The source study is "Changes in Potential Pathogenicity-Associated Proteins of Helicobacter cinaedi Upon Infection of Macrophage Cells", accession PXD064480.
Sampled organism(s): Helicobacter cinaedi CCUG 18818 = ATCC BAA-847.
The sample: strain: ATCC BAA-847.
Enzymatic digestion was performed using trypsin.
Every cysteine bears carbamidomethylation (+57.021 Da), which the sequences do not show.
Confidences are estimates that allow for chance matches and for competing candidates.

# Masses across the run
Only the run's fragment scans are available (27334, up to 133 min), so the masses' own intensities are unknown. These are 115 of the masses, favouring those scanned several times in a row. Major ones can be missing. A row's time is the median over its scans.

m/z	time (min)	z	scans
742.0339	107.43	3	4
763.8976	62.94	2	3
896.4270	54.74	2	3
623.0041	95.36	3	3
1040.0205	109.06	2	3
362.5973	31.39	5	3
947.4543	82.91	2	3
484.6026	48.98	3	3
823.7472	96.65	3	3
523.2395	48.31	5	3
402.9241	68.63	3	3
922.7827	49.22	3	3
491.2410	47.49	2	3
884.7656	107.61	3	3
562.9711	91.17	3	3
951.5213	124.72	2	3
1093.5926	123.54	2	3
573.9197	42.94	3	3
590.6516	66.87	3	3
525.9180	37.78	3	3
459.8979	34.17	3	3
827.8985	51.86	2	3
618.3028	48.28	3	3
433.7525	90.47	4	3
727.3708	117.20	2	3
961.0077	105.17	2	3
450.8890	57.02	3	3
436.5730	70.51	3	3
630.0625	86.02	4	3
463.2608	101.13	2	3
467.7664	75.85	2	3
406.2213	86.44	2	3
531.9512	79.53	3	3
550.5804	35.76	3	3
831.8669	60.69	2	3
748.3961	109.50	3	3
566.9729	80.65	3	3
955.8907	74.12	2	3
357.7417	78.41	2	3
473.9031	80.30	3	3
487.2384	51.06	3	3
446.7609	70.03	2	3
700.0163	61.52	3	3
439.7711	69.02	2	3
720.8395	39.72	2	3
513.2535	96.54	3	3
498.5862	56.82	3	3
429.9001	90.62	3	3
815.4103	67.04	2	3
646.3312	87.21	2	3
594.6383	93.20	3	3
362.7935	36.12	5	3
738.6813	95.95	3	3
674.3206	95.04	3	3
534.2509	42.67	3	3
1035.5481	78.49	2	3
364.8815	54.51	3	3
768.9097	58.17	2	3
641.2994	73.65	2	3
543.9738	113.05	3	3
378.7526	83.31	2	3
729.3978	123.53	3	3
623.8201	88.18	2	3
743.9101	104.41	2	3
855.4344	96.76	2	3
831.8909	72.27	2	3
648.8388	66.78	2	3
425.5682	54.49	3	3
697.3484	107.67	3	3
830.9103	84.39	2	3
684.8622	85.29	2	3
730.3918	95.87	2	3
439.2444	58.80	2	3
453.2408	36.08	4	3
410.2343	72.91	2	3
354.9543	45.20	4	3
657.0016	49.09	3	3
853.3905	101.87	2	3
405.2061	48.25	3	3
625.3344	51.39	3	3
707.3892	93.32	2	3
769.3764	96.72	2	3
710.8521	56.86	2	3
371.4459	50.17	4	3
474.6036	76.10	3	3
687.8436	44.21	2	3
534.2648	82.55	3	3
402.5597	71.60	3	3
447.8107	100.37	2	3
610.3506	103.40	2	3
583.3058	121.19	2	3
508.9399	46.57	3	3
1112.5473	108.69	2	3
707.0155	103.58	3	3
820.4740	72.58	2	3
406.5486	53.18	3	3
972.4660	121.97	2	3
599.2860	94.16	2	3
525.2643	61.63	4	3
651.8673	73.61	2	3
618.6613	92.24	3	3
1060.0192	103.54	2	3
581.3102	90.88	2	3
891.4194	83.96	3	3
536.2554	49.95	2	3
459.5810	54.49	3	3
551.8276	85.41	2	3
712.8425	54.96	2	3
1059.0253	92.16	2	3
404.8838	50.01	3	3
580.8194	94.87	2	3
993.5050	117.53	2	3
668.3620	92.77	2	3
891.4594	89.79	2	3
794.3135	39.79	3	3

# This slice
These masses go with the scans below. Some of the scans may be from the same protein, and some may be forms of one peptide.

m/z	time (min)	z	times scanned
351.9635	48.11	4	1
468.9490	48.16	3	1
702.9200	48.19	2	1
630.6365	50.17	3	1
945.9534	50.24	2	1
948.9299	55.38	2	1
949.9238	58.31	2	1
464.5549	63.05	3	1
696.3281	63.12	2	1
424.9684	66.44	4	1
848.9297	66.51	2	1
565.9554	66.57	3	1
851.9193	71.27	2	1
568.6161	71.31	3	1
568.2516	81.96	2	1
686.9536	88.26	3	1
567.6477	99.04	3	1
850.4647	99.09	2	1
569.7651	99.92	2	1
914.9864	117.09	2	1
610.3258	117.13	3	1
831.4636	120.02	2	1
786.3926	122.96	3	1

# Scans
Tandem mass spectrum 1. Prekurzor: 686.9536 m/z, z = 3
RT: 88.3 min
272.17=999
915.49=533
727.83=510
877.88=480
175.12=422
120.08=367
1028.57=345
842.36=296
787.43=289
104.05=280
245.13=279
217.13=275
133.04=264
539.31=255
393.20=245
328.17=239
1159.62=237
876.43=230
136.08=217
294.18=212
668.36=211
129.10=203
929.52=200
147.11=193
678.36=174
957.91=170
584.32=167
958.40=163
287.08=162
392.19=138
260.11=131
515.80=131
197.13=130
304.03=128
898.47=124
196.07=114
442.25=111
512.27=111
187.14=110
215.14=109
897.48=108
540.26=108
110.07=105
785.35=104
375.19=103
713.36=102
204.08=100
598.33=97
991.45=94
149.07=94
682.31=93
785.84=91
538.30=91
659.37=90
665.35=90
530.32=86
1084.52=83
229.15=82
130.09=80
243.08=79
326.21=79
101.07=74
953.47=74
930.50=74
Peak identities:
* 175.12 = y1
* 584.32 = y4
* 713.36 = y5
* 876.43 = y6
* 991.45 = y7
* 727.83 = y10++
* 842.36 = y12++
* 877.88 = y13++
* 957.91 = y14++
* 287.08 = b3-H2O
* 120.08 = imm F
* 133.04 = imm C(cam)
* 136.08 = imm Y
Rank 1: GSCANDCRFDYEYFVR (prob. 99%)

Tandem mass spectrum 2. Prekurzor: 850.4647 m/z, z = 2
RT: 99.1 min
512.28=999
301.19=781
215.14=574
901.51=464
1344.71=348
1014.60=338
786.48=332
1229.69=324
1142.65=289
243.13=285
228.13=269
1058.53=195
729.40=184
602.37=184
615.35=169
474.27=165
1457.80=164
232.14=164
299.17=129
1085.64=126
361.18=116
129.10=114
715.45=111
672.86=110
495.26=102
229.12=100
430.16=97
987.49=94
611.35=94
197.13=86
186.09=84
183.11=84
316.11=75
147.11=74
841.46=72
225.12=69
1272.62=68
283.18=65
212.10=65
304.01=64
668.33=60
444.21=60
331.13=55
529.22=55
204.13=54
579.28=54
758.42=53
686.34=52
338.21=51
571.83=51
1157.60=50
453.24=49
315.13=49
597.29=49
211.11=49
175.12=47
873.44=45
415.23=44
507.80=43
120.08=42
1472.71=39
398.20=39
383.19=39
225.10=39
Peak identities:
* 175.12 = y1
* 232.14 = y2
* 361.18 = y3
* 474.27 = y4
* 602.37 = y5
* 715.45 = y6
* 786.48 = y7
* 901.51 = y8
* 1014.60 = y9
* 507.80 = y9++
* 1085.64 = y10
* 1142.65 = y11
* 571.83 = y11++
* 1229.69 = y12
* 615.35 = y12++
* 1344.71 = y13
* 672.86 = y13++
* 1457.80 = y14
* 729.40 = y14++
* 243.13 = b2
* 686.34 = b7
* 225.12 = b2-H2O
* 338.21 = b3-H2O
* 453.24 = b4-H2O
* 597.29 = b6-H2O
* 668.33 = b7-H2O
* 215.14 = a2
* 841.46 = p-H2O++
* 229.12 = int. LD
* 331.13 = int. DSGA
Rank 1: EILDSGAIDALKIEGR (prob. 99%)
Apparently also in the isolation window: INAEDVANDFVPNPGK (2+), giving y1 147.11, y2 204.13, b2 228.13, b3 299.17, y3 301.19, y4 415.23, y5 512.28, y6 611.35, y7 758.42, y9 987.49, y10 1058.53, y11 1157.60, y12 1272.62, y14 1472.71

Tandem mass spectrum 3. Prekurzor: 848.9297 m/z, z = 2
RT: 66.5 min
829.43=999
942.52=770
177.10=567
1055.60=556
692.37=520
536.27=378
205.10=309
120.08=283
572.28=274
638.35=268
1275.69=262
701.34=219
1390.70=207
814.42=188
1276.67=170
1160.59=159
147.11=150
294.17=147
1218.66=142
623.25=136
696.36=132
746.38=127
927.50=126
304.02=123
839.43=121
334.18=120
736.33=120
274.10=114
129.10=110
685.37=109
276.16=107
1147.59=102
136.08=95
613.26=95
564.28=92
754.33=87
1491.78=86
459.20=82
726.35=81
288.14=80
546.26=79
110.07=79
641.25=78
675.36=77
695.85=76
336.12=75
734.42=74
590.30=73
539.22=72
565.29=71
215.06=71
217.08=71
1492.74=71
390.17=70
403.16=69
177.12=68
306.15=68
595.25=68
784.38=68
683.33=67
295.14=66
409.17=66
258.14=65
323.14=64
Peak identities:
* 147.11 = y1
* 276.16 = y2
* 536.27 = y4
* 692.37 = y5
* 829.43 = y6
* 942.52 = y7
* 1055.60 = y8
* 1218.66 = y9
* 1275.69 = y10
* 638.35 = y10++
* 1390.70 = y11
* 746.38 = y12++
* 205.10 = b2
* 306.15 = b3
* 641.25 = b6
* 754.33 = b7
* 1160.59 = b10
* 129.10 = y1-H2O
* 258.14 = y2-H2O
* 288.14 = b3-H2O
* 403.16 = b4-H2O
* 623.25 = b6-H2O
* 736.33 = b7-H2O
* 572.28 = b10-NH3++
* 177.10 = a2
* 613.26 = a6
* 839.43 = p-H2O++
* 217.08 = int. TD
* 274.10 = int. TDG
* 294.17 = int. HR
* 334.18 = int. GYL
* 336.12 = int. DGY
* 390.17 = int. PYE
* 110.07 = imm H
* 120.08 = imm F
* 136.08 = imm Y
Rank 1: GFTDGYLIHRPYEK as its M+1 isotope (prob. 99%)

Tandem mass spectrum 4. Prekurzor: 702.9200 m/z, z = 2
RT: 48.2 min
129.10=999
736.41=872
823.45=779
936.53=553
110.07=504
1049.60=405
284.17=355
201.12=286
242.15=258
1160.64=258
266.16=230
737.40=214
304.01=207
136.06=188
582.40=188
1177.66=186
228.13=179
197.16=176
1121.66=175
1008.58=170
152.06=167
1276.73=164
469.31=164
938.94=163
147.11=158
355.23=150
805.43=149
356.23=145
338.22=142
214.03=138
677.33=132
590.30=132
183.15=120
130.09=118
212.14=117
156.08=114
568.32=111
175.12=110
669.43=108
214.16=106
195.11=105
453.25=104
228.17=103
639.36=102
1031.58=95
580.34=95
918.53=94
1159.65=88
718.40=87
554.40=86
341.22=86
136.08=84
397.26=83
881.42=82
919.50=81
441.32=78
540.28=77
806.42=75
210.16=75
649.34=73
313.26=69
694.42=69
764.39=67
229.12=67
Peak identities:
* 147.11 = y1
* 284.17 = y2
* 397.26 = y3
* 568.32 = y5
* 639.36 = y6
* 736.41 = y7
* 823.45 = y8
* 936.53 = y9
* 1049.60 = y10
* 1177.66 = y11
* 1276.73 = y12
* 228.17 = b2
* 356.23 = b3
* 469.31 = b4
* 582.40 = b5
* 669.43 = b6
* 1008.58 = b10
* 1121.66 = b11
* 129.10 = y1-H2O
* 130.09 = y1-NH3
* 266.16 = y2-H2O
* 805.43 = y8-H2O
* 806.42 = y8-NH3
* 918.53 = y9-H2O
* 919.50 = y9-NH3
* 1159.65 = y11-H2O
* 1160.64 = y11-NH3
* 580.34 = y11-H2O++
* 210.16 = b2-H2O
* 338.22 = b3-H2O
* 441.32 = a4
* 554.40 = a5
* 201.12 = int. LS
* 214.16 = int. QL-CO
* 228.13 = int. VQ
* 242.15 = int. QL
* 341.22 = int. VQL
* 355.23 = int. QLL
* 453.25 = int. PAGNL
* 590.30 = int. PAGNLH
* 110.07 = imm H
Rank 1: KVQLLSPAGNLHK (prob. 99%)

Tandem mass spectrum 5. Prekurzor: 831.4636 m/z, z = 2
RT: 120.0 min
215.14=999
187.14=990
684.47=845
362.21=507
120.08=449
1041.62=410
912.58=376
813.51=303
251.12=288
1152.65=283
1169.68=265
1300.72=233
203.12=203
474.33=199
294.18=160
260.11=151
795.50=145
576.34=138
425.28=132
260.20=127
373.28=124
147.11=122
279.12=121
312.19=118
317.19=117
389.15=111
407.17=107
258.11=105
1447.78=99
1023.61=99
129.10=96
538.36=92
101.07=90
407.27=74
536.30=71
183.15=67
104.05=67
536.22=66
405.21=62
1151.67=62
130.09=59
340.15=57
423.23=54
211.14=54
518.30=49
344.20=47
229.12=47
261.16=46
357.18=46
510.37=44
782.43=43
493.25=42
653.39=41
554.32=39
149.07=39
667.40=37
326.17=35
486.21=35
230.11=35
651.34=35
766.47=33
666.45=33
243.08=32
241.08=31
Peak identities:
* 147.11 = y1
* 260.20 = y2
* 373.28 = y3
* 474.33 = y4
* 684.47 = y6
* 813.51 = y7
* 912.58 = y8
* 1041.62 = y9
* 1169.68 = y10
* 1300.72 = y11
* 1447.78 = y12
* 215.14 = b2
* 362.21 = b3
* 493.25 = b4
* 129.10 = y1-H2O
* 130.09 = y1-NH3
* 666.45 = y6-H2O
* 795.50 = y7-H2O
* 1023.61 = y9-H2O
* 1151.67 = y10-H2O
* 1152.65 = y10-NH3
* 576.34 = y10-H2O++
* 344.20 = b3-H2O
* 187.14 = a2
* 183.15 = int. PL-CO
* 211.14 = int. PL
* 229.12 = int. EV
* 230.11 = int. QE-CO
* 251.12 = int. FM-CO
* 258.11 = int. QE
* 260.11 = int. MQ
* 261.16 = int. LF
* 279.12 = int. FM
* 294.18 = int. PLT-H2O
* 312.19 = int. PLT
* 326.17 = int. VEP
* 357.18 = int. QEV
* 389.15 = int. MQE
* 407.17 = int. FMQ
* 425.28 = int. PLTL
* 536.22 = int. FMQE
* 538.36 = int. PLTLL
* 101.07 = imm Q
* 104.05 = imm M
* 120.08 = imm F
Rank 1: TLFMQEVEPLTLLK (prob. 99%)

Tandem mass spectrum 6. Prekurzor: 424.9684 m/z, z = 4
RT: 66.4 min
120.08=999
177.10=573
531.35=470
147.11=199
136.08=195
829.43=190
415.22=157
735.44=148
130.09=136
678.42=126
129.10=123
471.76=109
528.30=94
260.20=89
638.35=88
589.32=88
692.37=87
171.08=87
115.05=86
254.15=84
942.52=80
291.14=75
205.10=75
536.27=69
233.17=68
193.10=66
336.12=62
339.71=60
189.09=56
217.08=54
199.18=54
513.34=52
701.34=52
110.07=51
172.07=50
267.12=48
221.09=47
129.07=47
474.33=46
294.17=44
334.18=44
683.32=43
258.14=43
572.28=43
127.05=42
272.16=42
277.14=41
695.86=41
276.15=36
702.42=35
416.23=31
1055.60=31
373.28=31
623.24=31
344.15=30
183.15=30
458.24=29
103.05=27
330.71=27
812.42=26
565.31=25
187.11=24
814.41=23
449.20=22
Peak identities:
* 147.11 = y1
* 276.15 = y2
* 536.27 = y4
* 692.37 = y5
* 829.43 = y6
* 415.22 = y6++
* 942.52 = y7
* 471.76 = y7++
* 1055.60 = y8
* 528.30 = y8++
* 638.35 = y10++
* 695.86 = y11++
* 205.10 = b2
* 129.10 = y1-H2O
* 130.09 = y1-NH3
* 258.14 = y2-H2O
* 623.24 = b6-H2O
* 572.28 = b10-NH3++
* 177.10 = a2
* 189.09 = int. TD-CO
* 193.10 = int. GY-CO
* 217.08 = int. TD
* 221.09 = int. GY
* 294.17 = int. HR
* 334.18 = int. GYL
* 336.12 = int. DGY
* 449.20 = int. DGYL
* 110.07 = imm H
* 120.08 = imm F
* 136.08 = imm Y
Rank 1: GFTDGYLIHRPYEK as its M+1 isotope (prob. 99%)

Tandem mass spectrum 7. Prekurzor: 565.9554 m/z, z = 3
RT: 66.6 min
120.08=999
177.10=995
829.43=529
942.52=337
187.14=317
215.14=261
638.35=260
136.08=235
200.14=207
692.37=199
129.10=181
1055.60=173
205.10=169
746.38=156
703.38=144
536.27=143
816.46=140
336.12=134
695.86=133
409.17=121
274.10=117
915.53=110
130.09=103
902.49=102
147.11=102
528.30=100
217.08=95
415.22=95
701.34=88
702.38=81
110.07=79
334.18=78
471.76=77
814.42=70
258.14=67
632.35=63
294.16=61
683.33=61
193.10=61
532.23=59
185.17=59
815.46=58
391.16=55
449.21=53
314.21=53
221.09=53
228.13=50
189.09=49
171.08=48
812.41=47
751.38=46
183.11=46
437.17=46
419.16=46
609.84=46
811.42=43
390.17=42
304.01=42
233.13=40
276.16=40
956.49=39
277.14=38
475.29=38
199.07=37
Peak identities:
* 147.11 = y1
* 276.16 = y2
* 536.27 = y4
* 692.37 = y5
* 829.43 = y6
* 415.22 = y6++
* 942.52 = y7
* 471.76 = y7++
* 1055.60 = y8
* 528.30 = y8++
* 609.84 = y9++
* 638.35 = y10++
* 695.86 = y11++
* 746.38 = y12++
* 205.10 = b2
* 129.10 = y1-H2O
* 130.09 = y1-NH3
* 258.14 = y2-H2O
* 811.42 = y6-H2O
* 812.41 = y6-NH3
* 177.10 = a2
* 189.09 = int. TD-CO
* 193.10 = int. GY-CO
* 199.07 = int. TD-H2O
* 217.08 = int. TD
* 221.09 = int. GY
* 274.10 = int. TDG
* 294.16 = int. HR
* 334.18 = int. GYL
* 336.12 = int. DGY
* 390.17 = int. PYE
* 437.17 = int. TDGY
* 110.07 = imm H
* 120.08 = imm F
* 136.08 = imm Y
Rank 1: GFTDGYLIHRPYEK (prob. 99%)

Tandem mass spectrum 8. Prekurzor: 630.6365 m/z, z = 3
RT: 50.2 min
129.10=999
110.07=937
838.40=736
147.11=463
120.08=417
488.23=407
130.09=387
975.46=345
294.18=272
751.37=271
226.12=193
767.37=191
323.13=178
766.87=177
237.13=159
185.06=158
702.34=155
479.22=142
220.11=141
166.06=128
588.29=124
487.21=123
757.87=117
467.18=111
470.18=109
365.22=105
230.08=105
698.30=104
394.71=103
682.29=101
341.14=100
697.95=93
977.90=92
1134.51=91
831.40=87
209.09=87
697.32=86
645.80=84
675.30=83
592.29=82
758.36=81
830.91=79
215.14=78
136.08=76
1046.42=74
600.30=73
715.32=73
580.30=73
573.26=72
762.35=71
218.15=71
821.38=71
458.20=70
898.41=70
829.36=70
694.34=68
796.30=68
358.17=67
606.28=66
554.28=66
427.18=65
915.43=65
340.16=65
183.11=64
Peak identities:
* 147.11 = y1
* 294.18 = y2
* 365.22 = y3
* 183.11 = y3++
* 694.34 = y6
* 751.37 = y7
* 838.40 = y8
* 975.46 = y9
* 488.23 = y9++
* 588.29 = y11++
* 645.80 = y12++
* 702.34 = y13++
* 766.87 = y14++
* 830.91 = y15++
* 554.28 = y15+++
* 592.29 = y16+++
* 230.08 = b2
* 358.17 = b3
* 487.21 = b4
* 600.30 = b5
* 715.32 = b6
* 915.43 = b8
* 129.10 = y1-H2O
* 130.09 = y1-NH3
* 821.38 = y8-NH3
* 479.22 = y9-H2O++
* 757.87 = y14-H2O++
* 758.36 = y14-NH3++
* 340.16 = b3-H2O
* 341.14 = b3-NH3
* 470.18 = b4-NH3
* 697.32 = b6-H2O
* 698.30 = b6-NH3
* 898.41 = b8-NH3
* 110.07 = imm H
* 120.08 = imm F
* 767.37 = y14++ iso1
Rank 1: DNKELDSIHSGNTNAFK (prob. 99%)

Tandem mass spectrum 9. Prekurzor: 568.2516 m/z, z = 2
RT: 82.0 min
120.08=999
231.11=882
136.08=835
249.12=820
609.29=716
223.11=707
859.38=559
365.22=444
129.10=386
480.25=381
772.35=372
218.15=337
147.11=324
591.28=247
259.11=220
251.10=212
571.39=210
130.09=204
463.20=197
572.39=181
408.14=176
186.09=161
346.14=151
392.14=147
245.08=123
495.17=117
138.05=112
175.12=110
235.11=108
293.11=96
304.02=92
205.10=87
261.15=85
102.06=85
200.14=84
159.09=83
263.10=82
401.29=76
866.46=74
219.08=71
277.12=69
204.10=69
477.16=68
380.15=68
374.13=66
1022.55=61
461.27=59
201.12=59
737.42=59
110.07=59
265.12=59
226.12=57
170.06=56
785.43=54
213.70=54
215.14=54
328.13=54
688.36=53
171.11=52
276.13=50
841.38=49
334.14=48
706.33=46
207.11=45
Peak identities:
* 147.11 = y1
* 218.15 = y2
* 365.22 = y3
* 480.25 = y4
* 609.29 = y5
* 772.35 = y6
* 859.38 = y7
* 277.12 = b2
* 129.10 = y1-H2O
* 130.09 = y1-NH3
* 200.14 = y2-H2O
* 201.12 = y2-NH3
* 591.28 = y5-H2O
* 841.38 = y7-H2O
* 259.11 = b2-H2O
* 346.14 = b3-H2O
* 102.06 = a1
* 249.12 = a2
* 207.11 = int. FS-CO
* 223.11 = int. SY-CO
* 235.11 = int. FS
* 245.08 = int. ED
* 251.10 = int. SY
* 263.10 = int. DF
* 265.12 = int. YE-CO
* 293.11 = int. YE
* 334.14 = int. DFA
* 374.13 = int. EDF-H2O
* 380.15 = int. SYE
* 392.14 = int. EDF
* 408.14 = int. YED
* 495.17 = int. SYED
* 120.08 = imm F
* 136.08 = imm Y
Rank 1: EFSYEDFAK (prob. 99%)

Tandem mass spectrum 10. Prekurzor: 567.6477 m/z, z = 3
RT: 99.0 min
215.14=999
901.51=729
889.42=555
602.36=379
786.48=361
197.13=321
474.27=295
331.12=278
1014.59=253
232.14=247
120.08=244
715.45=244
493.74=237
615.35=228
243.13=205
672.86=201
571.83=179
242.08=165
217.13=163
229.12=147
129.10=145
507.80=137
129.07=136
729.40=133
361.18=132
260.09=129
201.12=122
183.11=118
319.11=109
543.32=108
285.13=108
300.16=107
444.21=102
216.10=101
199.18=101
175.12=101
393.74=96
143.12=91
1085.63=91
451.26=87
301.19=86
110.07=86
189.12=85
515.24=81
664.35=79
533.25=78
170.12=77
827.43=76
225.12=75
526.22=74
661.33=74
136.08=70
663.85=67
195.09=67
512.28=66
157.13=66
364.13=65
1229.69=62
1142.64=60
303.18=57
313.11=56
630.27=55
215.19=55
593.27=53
Peak identities:
* 175.12 = y1
* 232.14 = y2
* 361.18 = y3
* 474.27 = y4
* 602.36 = y5
* 715.45 = y6
* 786.48 = y7
* 393.74 = y7++
* 901.51 = y8
* 451.26 = y8++
* 1014.59 = y9
* 507.80 = y9++
* 1085.63 = y10
* 543.32 = y10++
* 1142.64 = y11
* 571.83 = y11++
* 1229.69 = y12
* 615.35 = y12++
* 672.86 = y13++
* 729.40 = y14++
* 243.13 = b2
* 663.85 = y13-H2O++
* 664.35 = y13-NH3++
* 225.12 = b2-H2O
* 215.14 = a2
* 129.07 = int. GA
* 201.12 = int. LD-CO
* 216.10 = int. SGA
* 229.12 = int. LD
* 242.08 = int. DSG-H2O
* 260.09 = int. DSG
* 300.16 = int. AID
* 331.12 = int. DSGA
Rank 1: EILDSGAIDALKIEGR as its M+1 isotope (prob. 99%)

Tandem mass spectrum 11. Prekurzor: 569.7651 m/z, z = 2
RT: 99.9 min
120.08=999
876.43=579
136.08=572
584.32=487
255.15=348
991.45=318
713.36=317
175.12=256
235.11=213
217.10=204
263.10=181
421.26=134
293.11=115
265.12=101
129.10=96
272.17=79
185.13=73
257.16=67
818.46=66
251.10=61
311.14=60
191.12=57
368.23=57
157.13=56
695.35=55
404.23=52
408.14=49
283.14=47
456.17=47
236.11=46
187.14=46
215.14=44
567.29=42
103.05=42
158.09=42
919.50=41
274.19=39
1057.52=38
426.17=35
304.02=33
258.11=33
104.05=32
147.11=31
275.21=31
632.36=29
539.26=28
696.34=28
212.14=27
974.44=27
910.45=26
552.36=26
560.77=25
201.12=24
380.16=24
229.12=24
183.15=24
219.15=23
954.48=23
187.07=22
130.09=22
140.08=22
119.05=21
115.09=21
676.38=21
Compared with scan 1, this peptide measures about 920.32 Da lighter. The peaks in common include scan 1's y1, y4, y5, y6 and y7.
Peak identities:
* 175.12 = y1
* 274.19 = y2
* 421.26 = y3
* 584.32 = y4
* 713.36 = y5
* 876.43 = y6
* 991.45 = y7
* 263.10 = b2
* 426.17 = b3
* 158.09 = y1-NH3
* 257.16 = y2-NH3
* 404.23 = y3-NH3
* 567.29 = y4-NH3
* 695.35 = y5-H2O
* 235.11 = a2
* 265.12 = int. YE-CO
* 283.14 = int. YF-CO
* 293.11 = int. YE
* 311.14 = int. YF
* 408.14 = int. DYE
* 120.08 = imm F
* 136.08 = imm Y
Rank 1: FDYEYFVR (prob. 99%)

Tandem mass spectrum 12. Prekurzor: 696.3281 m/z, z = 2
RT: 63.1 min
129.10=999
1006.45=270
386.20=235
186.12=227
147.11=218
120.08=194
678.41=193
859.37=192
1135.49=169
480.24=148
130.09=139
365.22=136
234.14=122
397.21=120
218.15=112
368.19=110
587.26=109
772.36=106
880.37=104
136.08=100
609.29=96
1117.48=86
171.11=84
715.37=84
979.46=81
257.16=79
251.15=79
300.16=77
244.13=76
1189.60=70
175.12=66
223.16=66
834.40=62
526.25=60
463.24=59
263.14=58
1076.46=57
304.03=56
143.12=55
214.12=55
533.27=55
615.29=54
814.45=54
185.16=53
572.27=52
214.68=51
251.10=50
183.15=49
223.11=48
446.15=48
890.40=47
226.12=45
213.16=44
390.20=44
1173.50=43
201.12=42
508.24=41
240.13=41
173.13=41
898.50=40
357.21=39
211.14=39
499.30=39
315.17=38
Compared with scan 9, the neutral mass is about 256.15 Da heavier. Recurring here: that scan's y1, y2, y3, y4, y5, y6 and y7. Shifted by that mass: scan 9's b2 to 533.27 (b5 here).
Peak identities:
* 147.11 = y1
* 218.15 = y2
* 365.22 = y3
* 480.24 = y4
* 609.29 = y5
* 772.36 = y6
* 859.37 = y7
* 1006.45 = y8
* 1135.49 = y9
* 257.16 = b3
* 386.20 = b4
* 533.27 = b5
* 129.10 = y1-H2O
* 130.09 = y1-NH3
* 201.12 = y2-NH3
* 1117.48 = y9-H2O
* 240.13 = b3-NH3
* 368.19 = b4-H2O
* 315.17 = int. GKE
* 120.08 = imm F
* 136.08 = imm Y
Rank 1: AGKEFSYEDFAK (prob. 99%)

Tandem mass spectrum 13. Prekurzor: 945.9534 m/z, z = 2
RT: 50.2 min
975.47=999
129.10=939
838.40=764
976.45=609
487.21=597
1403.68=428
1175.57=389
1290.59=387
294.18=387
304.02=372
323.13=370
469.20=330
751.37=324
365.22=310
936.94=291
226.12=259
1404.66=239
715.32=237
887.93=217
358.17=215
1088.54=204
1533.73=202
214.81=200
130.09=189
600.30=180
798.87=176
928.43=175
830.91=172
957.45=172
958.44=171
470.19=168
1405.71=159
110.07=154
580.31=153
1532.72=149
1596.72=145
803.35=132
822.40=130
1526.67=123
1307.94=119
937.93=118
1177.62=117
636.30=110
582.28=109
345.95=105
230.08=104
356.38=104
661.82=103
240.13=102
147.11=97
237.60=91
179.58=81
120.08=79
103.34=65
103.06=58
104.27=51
Peak identities:
* 147.11 = y1
* 294.18 = y2
* 365.22 = y3
* 580.31 = y5
* 751.37 = y7
* 838.40 = y8
* 975.47 = y9
* 1088.54 = y10
* 1175.57 = y11
* 1290.59 = y12
* 1403.68 = y13
* 1532.72 = y14
* 830.91 = y15++
* 887.93 = y16++
* 230.08 = b2
* 358.17 = b3
* 487.21 = b4
* 600.30 = b5
* 715.32 = b6
* 1596.72 = b15
* 798.87 = b15++
* 129.10 = y1-H2O
* 130.09 = y1-NH3
* 957.45 = y9-H2O
* 958.44 = y9-NH3
* 822.40 = y15-NH3++
* 469.20 = b4-H2O
* 470.19 = b4-NH3
* 936.94 = p-NH3++
* 110.07 = imm H
* 120.08 = imm F
* 1533.73 = y14 iso1
Rank 1: DNKELDSIHSGNTNAFK as its M+1 isotope (prob. 99%)

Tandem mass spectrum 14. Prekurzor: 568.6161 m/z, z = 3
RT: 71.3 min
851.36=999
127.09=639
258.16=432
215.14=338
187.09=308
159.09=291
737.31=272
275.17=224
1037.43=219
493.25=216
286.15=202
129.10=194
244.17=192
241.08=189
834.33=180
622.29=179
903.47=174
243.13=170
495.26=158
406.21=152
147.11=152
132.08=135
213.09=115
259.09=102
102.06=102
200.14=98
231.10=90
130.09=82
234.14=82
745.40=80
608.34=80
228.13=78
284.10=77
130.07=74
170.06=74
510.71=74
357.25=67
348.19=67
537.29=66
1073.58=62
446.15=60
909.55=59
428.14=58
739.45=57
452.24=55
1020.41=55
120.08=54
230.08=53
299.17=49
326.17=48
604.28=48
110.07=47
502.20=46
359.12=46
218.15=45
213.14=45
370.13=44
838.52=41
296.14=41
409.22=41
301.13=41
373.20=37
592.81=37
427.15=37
Peak identities:
* 147.11 = y1
* 234.14 = y2
* 348.19 = y3
* 495.26 = y4
* 608.34 = y5
* 745.40 = y6
* 373.20 = y6++
* 903.47 = y8
* 452.24 = y8++
* 1073.58 = y10
* 537.29 = y10++
* 243.13 = b2
* 129.10 = y1-H2O
* 130.09 = y1-NH3
* 592.81 = y11-H2O++
* 215.14 = a2
* 228.13 = int. GLG
* 296.14 = int. GTH
* 409.22 = int. LGTH
* 102.06 = imm E
* 110.07 = imm H
* 120.08 = imm F
Rank 1: LEEEEGLGTHIFNSK as its M+1 isotope (prob. 99%)

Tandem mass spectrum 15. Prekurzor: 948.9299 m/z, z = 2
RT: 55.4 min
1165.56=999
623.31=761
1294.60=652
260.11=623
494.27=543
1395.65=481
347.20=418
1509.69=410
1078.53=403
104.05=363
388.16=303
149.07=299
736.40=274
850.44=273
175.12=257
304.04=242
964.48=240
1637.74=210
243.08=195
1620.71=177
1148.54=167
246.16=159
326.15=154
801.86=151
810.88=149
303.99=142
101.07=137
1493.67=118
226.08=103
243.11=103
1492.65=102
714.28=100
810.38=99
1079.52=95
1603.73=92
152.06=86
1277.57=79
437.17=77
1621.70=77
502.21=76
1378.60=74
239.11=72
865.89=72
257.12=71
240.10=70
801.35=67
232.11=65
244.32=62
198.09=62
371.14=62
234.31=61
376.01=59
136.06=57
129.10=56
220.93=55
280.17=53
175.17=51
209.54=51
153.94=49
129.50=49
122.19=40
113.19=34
Peak identities:
* 175.12 = y1
* 246.16 = y2
* 347.20 = y3
* 494.27 = y4
* 623.31 = y5
* 736.40 = y6
* 850.44 = y7
* 964.48 = y8
* 1078.53 = y9
* 1165.56 = y10
* 1294.60 = y11
* 1395.65 = y12
* 1509.69 = y13
* 1637.74 = y14
* 260.11 = b2
* 388.16 = b3
* 502.21 = b4
* 1148.54 = y10-NH3
* 1277.57 = y11-NH3
* 1492.65 = y13-NH3
* 1620.71 = y14-NH3
* 810.38 = y14-H2O++
* 243.08 = b2-NH3
* 371.14 = b3-NH3
* 714.28 = b6-H2O
* 232.11 = a2
* 243.11 = int. QN
* 257.12 = int. QQ
* 101.07 = imm Q
* 104.05 = imm M
* 810.88 = y14-H2O++ iso1
Rank 1: MQQNTESNNNIEFTAR (prob. 99%)

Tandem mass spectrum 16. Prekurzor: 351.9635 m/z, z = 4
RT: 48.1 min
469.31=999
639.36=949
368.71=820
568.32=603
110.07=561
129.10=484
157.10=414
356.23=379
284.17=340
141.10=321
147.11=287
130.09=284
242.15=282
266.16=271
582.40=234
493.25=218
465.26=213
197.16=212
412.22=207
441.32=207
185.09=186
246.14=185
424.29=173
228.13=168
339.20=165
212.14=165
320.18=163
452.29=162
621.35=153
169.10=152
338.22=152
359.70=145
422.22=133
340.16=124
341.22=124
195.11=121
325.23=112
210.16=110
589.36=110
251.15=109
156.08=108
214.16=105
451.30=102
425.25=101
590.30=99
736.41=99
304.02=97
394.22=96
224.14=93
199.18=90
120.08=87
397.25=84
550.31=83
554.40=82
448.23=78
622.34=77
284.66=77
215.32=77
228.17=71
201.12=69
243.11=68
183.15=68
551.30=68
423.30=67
The same neutral mass as scan 4, at another charge and at about the same time. Recurring here: that scan's b4, b5, y1, y2, y3, y5, y6 and y7.
Peak identities:
* 147.11 = y1
* 284.17 = y2
* 397.25 = y3
* 568.32 = y5
* 284.66 = y5++
* 639.36 = y6
* 320.18 = y6++
* 736.41 = y7
* 368.71 = y7++
* 246.14 = y7+++
* 412.22 = y8++
* 228.17 = b2
* 356.23 = b3
* 469.31 = b4
* 582.40 = b5
* 129.10 = y1-H2O
* 130.09 = y1-NH3
* 266.16 = y2-H2O
* 551.30 = y5-NH3
* 210.16 = b2-H2O
* 338.22 = b3-H2O
* 339.20 = b3-NH3
* 451.30 = b4-H2O
* 452.29 = b4-NH3
* 621.35 = b12-NH3++
* 441.32 = a4
* 554.40 = a5
* 141.10 = int. PA-CO
* 157.10 = int. SP-CO
* 169.10 = int. PA
* 185.09 = int. SP
* 201.12 = int. LS
* 214.16 = int. QL-CO
* 228.13 = int. VQ
* 242.15 = int. QL
* 243.11 = int. AGN
* 251.15 = int. LH
* 340.16 = int. PAGN
* 341.22 = int. VQL
* 422.22 = int. GNLH
* 590.30 = int. PAGNLH
* 110.07 = imm H
Rank 1: KVQLLSPAGNLHK (prob. 99%)

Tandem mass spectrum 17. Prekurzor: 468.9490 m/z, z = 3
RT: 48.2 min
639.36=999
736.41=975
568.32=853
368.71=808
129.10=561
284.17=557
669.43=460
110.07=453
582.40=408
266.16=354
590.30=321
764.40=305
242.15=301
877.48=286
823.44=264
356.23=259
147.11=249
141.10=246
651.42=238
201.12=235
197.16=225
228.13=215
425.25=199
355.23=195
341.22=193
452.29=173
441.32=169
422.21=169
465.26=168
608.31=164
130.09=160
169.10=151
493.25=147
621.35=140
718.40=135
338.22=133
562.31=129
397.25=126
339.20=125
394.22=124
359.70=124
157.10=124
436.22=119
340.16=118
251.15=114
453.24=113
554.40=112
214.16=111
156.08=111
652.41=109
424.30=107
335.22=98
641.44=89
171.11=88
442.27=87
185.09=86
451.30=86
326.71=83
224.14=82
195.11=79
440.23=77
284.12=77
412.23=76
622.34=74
The same neutral mass as scan 4, in a different charge state and at about the same time. Shared peaks include scan 4's b6, y1, y2, y3, y5, y6, y7 and y8.
Peak identities:
* 147.11 = y1
* 284.17 = y2
* 397.25 = y3
* 568.32 = y5
* 639.36 = y6
* 736.41 = y7
* 368.71 = y7++
* 823.44 = y8
* 412.23 = y8++
* 356.23 = b3
* 582.40 = b5
* 669.43 = b6
* 335.22 = b6++
* 129.10 = y1-H2O
* 130.09 = y1-NH3
* 266.16 = y2-H2O
* 338.22 = b3-H2O
* 339.20 = b3-NH3
* 451.30 = b4-H2O
* 452.29 = b4-NH3
* 651.42 = b6-H2O
* 326.71 = b6-NH3++
* 554.40 = a5
* 641.44 = a6
* 141.10 = int. PA-CO
* 157.10 = int. SP-CO
* 169.10 = int. PA
* 185.09 = int. SP
* 201.12 = int. LS
* 214.16 = int. QL-CO
* 228.13 = int. VQ
* 242.15 = int. QL
* 251.15 = int. LH
* 340.16 = int. PAGN
* 341.22 = int. VQL
* 355.23 = int. QLL
* 422.21 = int. GNLH
* 442.27 = int. QLLS
* 590.30 = int. PAGNLH
* 110.07 = imm H
Rank 1: KVQLLSPAGNLHK (prob. 99%)

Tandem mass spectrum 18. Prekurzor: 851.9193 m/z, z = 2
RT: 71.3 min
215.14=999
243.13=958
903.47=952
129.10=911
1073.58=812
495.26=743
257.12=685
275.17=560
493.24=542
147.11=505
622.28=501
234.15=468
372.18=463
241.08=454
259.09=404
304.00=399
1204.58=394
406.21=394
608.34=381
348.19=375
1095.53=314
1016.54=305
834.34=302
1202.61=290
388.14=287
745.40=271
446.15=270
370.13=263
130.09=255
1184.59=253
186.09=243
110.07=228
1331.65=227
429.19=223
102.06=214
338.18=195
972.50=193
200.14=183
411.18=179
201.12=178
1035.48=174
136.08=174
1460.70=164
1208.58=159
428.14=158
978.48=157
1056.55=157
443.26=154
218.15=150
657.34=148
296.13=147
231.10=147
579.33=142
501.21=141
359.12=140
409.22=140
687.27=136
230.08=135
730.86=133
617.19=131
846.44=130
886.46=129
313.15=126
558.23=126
Peak identities:
* 147.11 = y1
* 234.15 = y2
* 348.19 = y3
* 495.26 = y4
* 608.34 = y5
* 745.40 = y6
* 846.44 = y7
* 903.47 = y8
* 1016.54 = y9
* 1073.58 = y10
* 1202.61 = y11
* 1331.65 = y12
* 1460.70 = y13
* 730.86 = y13++
* 243.13 = b2
* 372.18 = b3
* 501.21 = b4
* 687.27 = b6
* 1208.58 = b11
* 129.10 = y1-H2O
* 130.09 = y1-NH3
* 886.46 = y8-NH3
* 1056.55 = y10-NH3
* 1184.59 = y11-H2O
* 215.14 = a2
* 231.10 = int. EE-CO
* 241.08 = int. EE-H2O
* 259.09 = int. EE
* 296.13 = int. GTH
* 370.13 = int. EEE-H2O
* 388.14 = int. EEE
* 409.22 = int. LGTH
* 102.06 = imm E
* 110.07 = imm H
Rank 1: LEEEEGLGTHIFNSK (prob. 99%)

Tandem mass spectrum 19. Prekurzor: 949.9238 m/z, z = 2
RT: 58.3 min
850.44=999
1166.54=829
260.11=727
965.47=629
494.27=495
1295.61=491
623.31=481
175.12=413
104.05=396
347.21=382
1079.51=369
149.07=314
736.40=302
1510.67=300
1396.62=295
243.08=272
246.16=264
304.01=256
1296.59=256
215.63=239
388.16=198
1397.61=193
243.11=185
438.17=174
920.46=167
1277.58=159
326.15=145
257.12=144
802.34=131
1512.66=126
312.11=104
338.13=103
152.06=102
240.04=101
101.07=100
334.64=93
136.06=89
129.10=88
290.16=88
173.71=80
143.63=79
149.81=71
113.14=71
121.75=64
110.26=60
Peak identities:
* 175.12 = y1
* 246.16 = y2
* 347.21 = y3
* 494.27 = y4
* 623.31 = y5
* 736.40 = y6
* 850.44 = y7
* 965.47 = y8
* 1079.51 = y9
* 1166.54 = y10
* 1396.62 = y12
* 1510.67 = y13
* 260.11 = b2
* 388.16 = b3
* 1277.58 = y11-H2O
* 243.08 = b2-NH3
* 243.11 = int. QN
* 257.12 = int. QQ
* 101.07 = imm Q
* 104.05 = imm M
Rank 1: MQQNTESNN[Deamidated]NIEFTAR as its M+1 isotope (prob. 85%) / something unlisted (prob. 15%)

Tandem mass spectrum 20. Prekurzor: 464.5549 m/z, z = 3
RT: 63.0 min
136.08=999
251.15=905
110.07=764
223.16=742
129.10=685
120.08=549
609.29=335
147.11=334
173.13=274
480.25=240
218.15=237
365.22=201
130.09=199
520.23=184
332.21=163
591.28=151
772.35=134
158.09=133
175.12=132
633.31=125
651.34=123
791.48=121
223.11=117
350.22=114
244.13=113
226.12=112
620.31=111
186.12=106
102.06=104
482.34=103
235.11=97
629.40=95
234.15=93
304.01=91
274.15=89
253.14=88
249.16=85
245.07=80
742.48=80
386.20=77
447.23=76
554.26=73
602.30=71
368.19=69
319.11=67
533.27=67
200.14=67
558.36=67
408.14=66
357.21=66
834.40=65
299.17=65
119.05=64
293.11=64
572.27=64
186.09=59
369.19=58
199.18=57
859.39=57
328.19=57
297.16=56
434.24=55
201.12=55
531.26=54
Same neutral mass as scan 12, at another charge and at about the same time. Shared peaks include that scan's b5, y1, y2, y3, y4, y5, y6 and y7.
Peak identities:
* 147.11 = y1
* 218.15 = y2
* 365.22 = y3
* 480.25 = y4
* 609.29 = y5
* 772.35 = y6
* 859.39 = y7
* 386.20 = b4
* 533.27 = b5
* 620.31 = b6
* 129.10 = y1-H2O
* 130.09 = y1-NH3
* 200.14 = y2-H2O
* 201.12 = y2-NH3
* 591.28 = y5-H2O
* 120.08 = b3-H2O++
* 368.19 = b4-H2O
* 602.30 = b6-H2O
* 408.14 = int. YED
* 102.06 = imm E
* 136.08 = imm Y
Rank 1: AGKEFSYEDFAK (prob. 99%)

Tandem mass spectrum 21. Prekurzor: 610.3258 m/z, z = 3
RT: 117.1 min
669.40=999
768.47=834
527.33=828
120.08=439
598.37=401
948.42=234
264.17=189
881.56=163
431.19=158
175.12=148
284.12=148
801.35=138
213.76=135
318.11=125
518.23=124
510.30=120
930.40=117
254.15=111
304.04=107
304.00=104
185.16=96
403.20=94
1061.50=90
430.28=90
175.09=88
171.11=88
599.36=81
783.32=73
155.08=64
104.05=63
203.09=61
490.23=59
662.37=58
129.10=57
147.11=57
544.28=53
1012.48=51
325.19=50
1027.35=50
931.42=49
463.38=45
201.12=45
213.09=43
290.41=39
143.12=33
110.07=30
Peak identities:
* 175.12 = y1
* 430.28 = y4
* 527.33 = y5
* 264.17 = y5++
* 598.37 = y6
* 669.40 = y7
* 768.47 = y8
* 881.56 = y9
* 203.09 = b2
* 318.11 = b3
* 431.19 = b4
* 518.23 = b5
* 801.35 = b8
* 948.42 = b9
* 1061.50 = b10
* 510.30 = y5-NH3
* 930.40 = b9-H2O
* 175.09 = a2
* 403.20 = a4
* 490.23 = a5
* 143.12 = int. VA-CO
* 155.08 = int. PG
* 171.11 = int. VA
* 201.12 = int. LS
* 213.09 = int. PD
* 254.15 = int. PGV
* 284.12 = int. PDA
* 325.19 = int. APGV
* 544.28 = int. PDAFI
* 104.05 = imm M
* 120.08 = imm F
Rank 1: MADLSPDAFIVAAPGVVR (prob. 99%)

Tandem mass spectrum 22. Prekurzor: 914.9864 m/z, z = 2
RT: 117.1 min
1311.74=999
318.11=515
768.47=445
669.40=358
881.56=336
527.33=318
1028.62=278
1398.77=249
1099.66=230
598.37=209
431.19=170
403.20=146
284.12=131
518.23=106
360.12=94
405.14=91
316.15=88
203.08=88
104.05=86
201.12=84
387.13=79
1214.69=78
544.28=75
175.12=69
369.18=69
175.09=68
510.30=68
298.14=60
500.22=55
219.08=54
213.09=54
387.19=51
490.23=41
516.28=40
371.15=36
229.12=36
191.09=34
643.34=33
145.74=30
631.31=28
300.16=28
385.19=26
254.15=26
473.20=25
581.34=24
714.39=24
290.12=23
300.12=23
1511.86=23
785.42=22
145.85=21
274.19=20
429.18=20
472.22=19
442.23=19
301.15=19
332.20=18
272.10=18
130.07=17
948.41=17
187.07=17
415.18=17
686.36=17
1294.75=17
The same neutral mass as scan 21, in a different charge state and at about the same time. The peaks in common include scan 21's b5, b9, y1, y5, y6, y7, y8 and y9.
Peak identities:
* 175.12 = y1
* 274.19 = y2
* 527.33 = y5
* 598.37 = y6
* 669.40 = y7
* 768.47 = y8
* 881.56 = y9
* 1028.62 = y10
* 1099.66 = y11
* 1214.69 = y12
* 1311.74 = y13
* 1398.77 = y14
* 1511.86 = y15
* 203.08 = b2
* 318.11 = b3
* 431.19 = b4
* 518.23 = b5
* 948.41 = b9
* 510.30 = y5-NH3
* 581.34 = y6-NH3
* 500.22 = b5-H2O
* 175.09 = a2
* 290.12 = a3
* 403.20 = a4
* 490.23 = a5
* 187.07 = int. AD
* 201.12 = int. LS
* 213.09 = int. PD
* 229.12 = int. DL
* 254.15 = int. PGV
* 284.12 = int. PDA
* 298.14 = int. DLS-H2O
* 300.12 = int. SPD
* 300.16 = int. ADL
* 316.15 = int. DLS
* 332.20 = int. AFI
* 371.15 = int. SPDA
* 387.19 = int. ADLS
* 544.28 = int. PDAFI
* 643.34 = int. PDAFIV
* 104.05 = imm M
Rank 1: MADLSPDAFIVAAPGVVR (prob. 99%)

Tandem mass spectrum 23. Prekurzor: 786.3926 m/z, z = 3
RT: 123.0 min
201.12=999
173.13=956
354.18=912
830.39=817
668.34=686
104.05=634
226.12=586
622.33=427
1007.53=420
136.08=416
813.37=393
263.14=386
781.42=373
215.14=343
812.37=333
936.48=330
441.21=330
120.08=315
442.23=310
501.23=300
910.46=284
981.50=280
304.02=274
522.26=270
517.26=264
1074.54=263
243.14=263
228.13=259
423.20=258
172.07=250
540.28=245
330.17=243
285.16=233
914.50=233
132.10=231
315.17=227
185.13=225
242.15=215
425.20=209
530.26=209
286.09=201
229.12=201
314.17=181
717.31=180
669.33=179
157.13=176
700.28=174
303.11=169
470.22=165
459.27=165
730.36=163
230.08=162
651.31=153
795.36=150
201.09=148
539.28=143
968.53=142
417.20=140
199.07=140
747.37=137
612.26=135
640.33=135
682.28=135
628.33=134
Peak identities:
* 132.10 = y1
* 263.14 = y2
* 747.37 = y7
* 201.12 = b2
* 330.17 = b3
* 417.20 = b4
* 717.31 = b7
* 830.39 = b8
* 530.26 = y5-NH3
* 470.22 = b5-H2O
* 700.28 = b7-NH3
* 812.37 = b8-H2O
* 813.37 = b8-NH3
* 173.13 = a2
* 242.15 = int. ALG
* 285.16 = int. LGN
* 303.11 = int. GNM
* 314.17 = int. IEA
* 315.17 = int. QSV
* 354.18 = int. PQQ
* 441.21 = int. PQQS
* 442.23 = int. QIEA
* 540.28 = int. PQQSV
* 668.34 = int. PQQSVQ
* 104.05 = imm M
Rank 1: SLESADNLPQQSVQIEALGNML (prob. 90%)

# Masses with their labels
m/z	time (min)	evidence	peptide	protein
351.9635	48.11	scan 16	KVQLLSPAGNLHK	Collagenase family protease (A0AAI8ML29)
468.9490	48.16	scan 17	KVQLLSPAGNLHK	Collagenase family protease (A0AAI8ML29)
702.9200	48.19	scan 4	KVQLLSPAGNLHK	Collagenase family protease (A0AAI8ML29)
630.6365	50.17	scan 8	DNKELDSIHSGNTNAFK	Collagenase family protease (A0AAI8ML29)
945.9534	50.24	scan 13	DNKELDSIHSGNTNAFK as its M+1 isotope	Collagenase family protease (A0AAI8ML29)
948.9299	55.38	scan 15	MQQNTESNNNIEFTAR	Collagenase family protease (A0AAI8ML29)
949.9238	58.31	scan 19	MQQNTESNN[Deamidated]NIEFTAR as its M+1 isotope	Collagenase family protease (A0AAI8ML29)
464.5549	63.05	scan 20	AGKEFSYEDFAK	Collagenase family protease (A0AAI8ML29)
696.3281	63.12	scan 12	AGKEFSYEDFAK	Collagenase family protease (A0AAI8ML29)
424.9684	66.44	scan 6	GFTDGYLIHRPYEK as its M+1 isotope	Collagenase family protease (A0AAI8ML29)
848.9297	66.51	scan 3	GFTDGYLIHRPYEK as its M+1 isotope	Collagenase family protease (A0AAI8ML29)
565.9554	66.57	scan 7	GFTDGYLIHRPYEK	Collagenase family protease (A0AAI8ML29)
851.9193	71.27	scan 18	LEEEEGLGTHIFNSK	Collagenase family protease (A0AAI8ML29)
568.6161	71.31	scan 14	LEEEEGLGTHIFNSK as its M+1 isotope	Collagenase family protease (A0AAI8ML29)
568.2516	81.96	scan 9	EFSYEDFAK	Collagenase family protease (A0AAI8ML29)
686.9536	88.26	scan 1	GSCANDCRFDYEYFVR	Collagenase family protease (A0AAI8ML29)
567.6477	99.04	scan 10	EILDSGAIDALKIEGR as its M+1 isotope	Collagenase family protease (A0AAI8ML29)
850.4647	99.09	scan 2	EILDSGAIDALKIEGR	Collagenase family protease (A0AAI8ML29)
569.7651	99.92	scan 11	FDYEYFVR	Collagenase family protease (A0AAI8ML29)
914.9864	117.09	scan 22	MADLSPDAFIVAAPGVVR	Collagenase family protease (A0AAI8ML29)
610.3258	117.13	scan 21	MADLSPDAFIVAAPGVVR	Collagenase family protease (A0AAI8ML29)
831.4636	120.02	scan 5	TLFMQEVEPLTLLK	Uncharacterized protein (A0AAI8MM13)
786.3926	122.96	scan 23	SLESADNLPQQSVQIEALGNML	Uncharacterized protein (A0AAI8MM13)

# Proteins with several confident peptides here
- Scans 1, 2, 3, 4, 6, 7, 8, 9, 10, 11, 12, 13, 14, 15, 16, 17, 18, 19, 20, 21 and 22: 11 peptides of Collagenase family protease (HCBAA847_0298, A0AAI8ML29). These scans cover residues 1-16, 20-32, 57-68, 103-120, 209-224, 252-266, 276-291, 333-346 and 424-440 of its 457 residues.
- Scans 5 and 23: 2 peptides of Uncharacterized protein (HCBAA847_0527, A0AAI8MM13). These scans cover residues 32-45 and 67-88 of its 88 residues.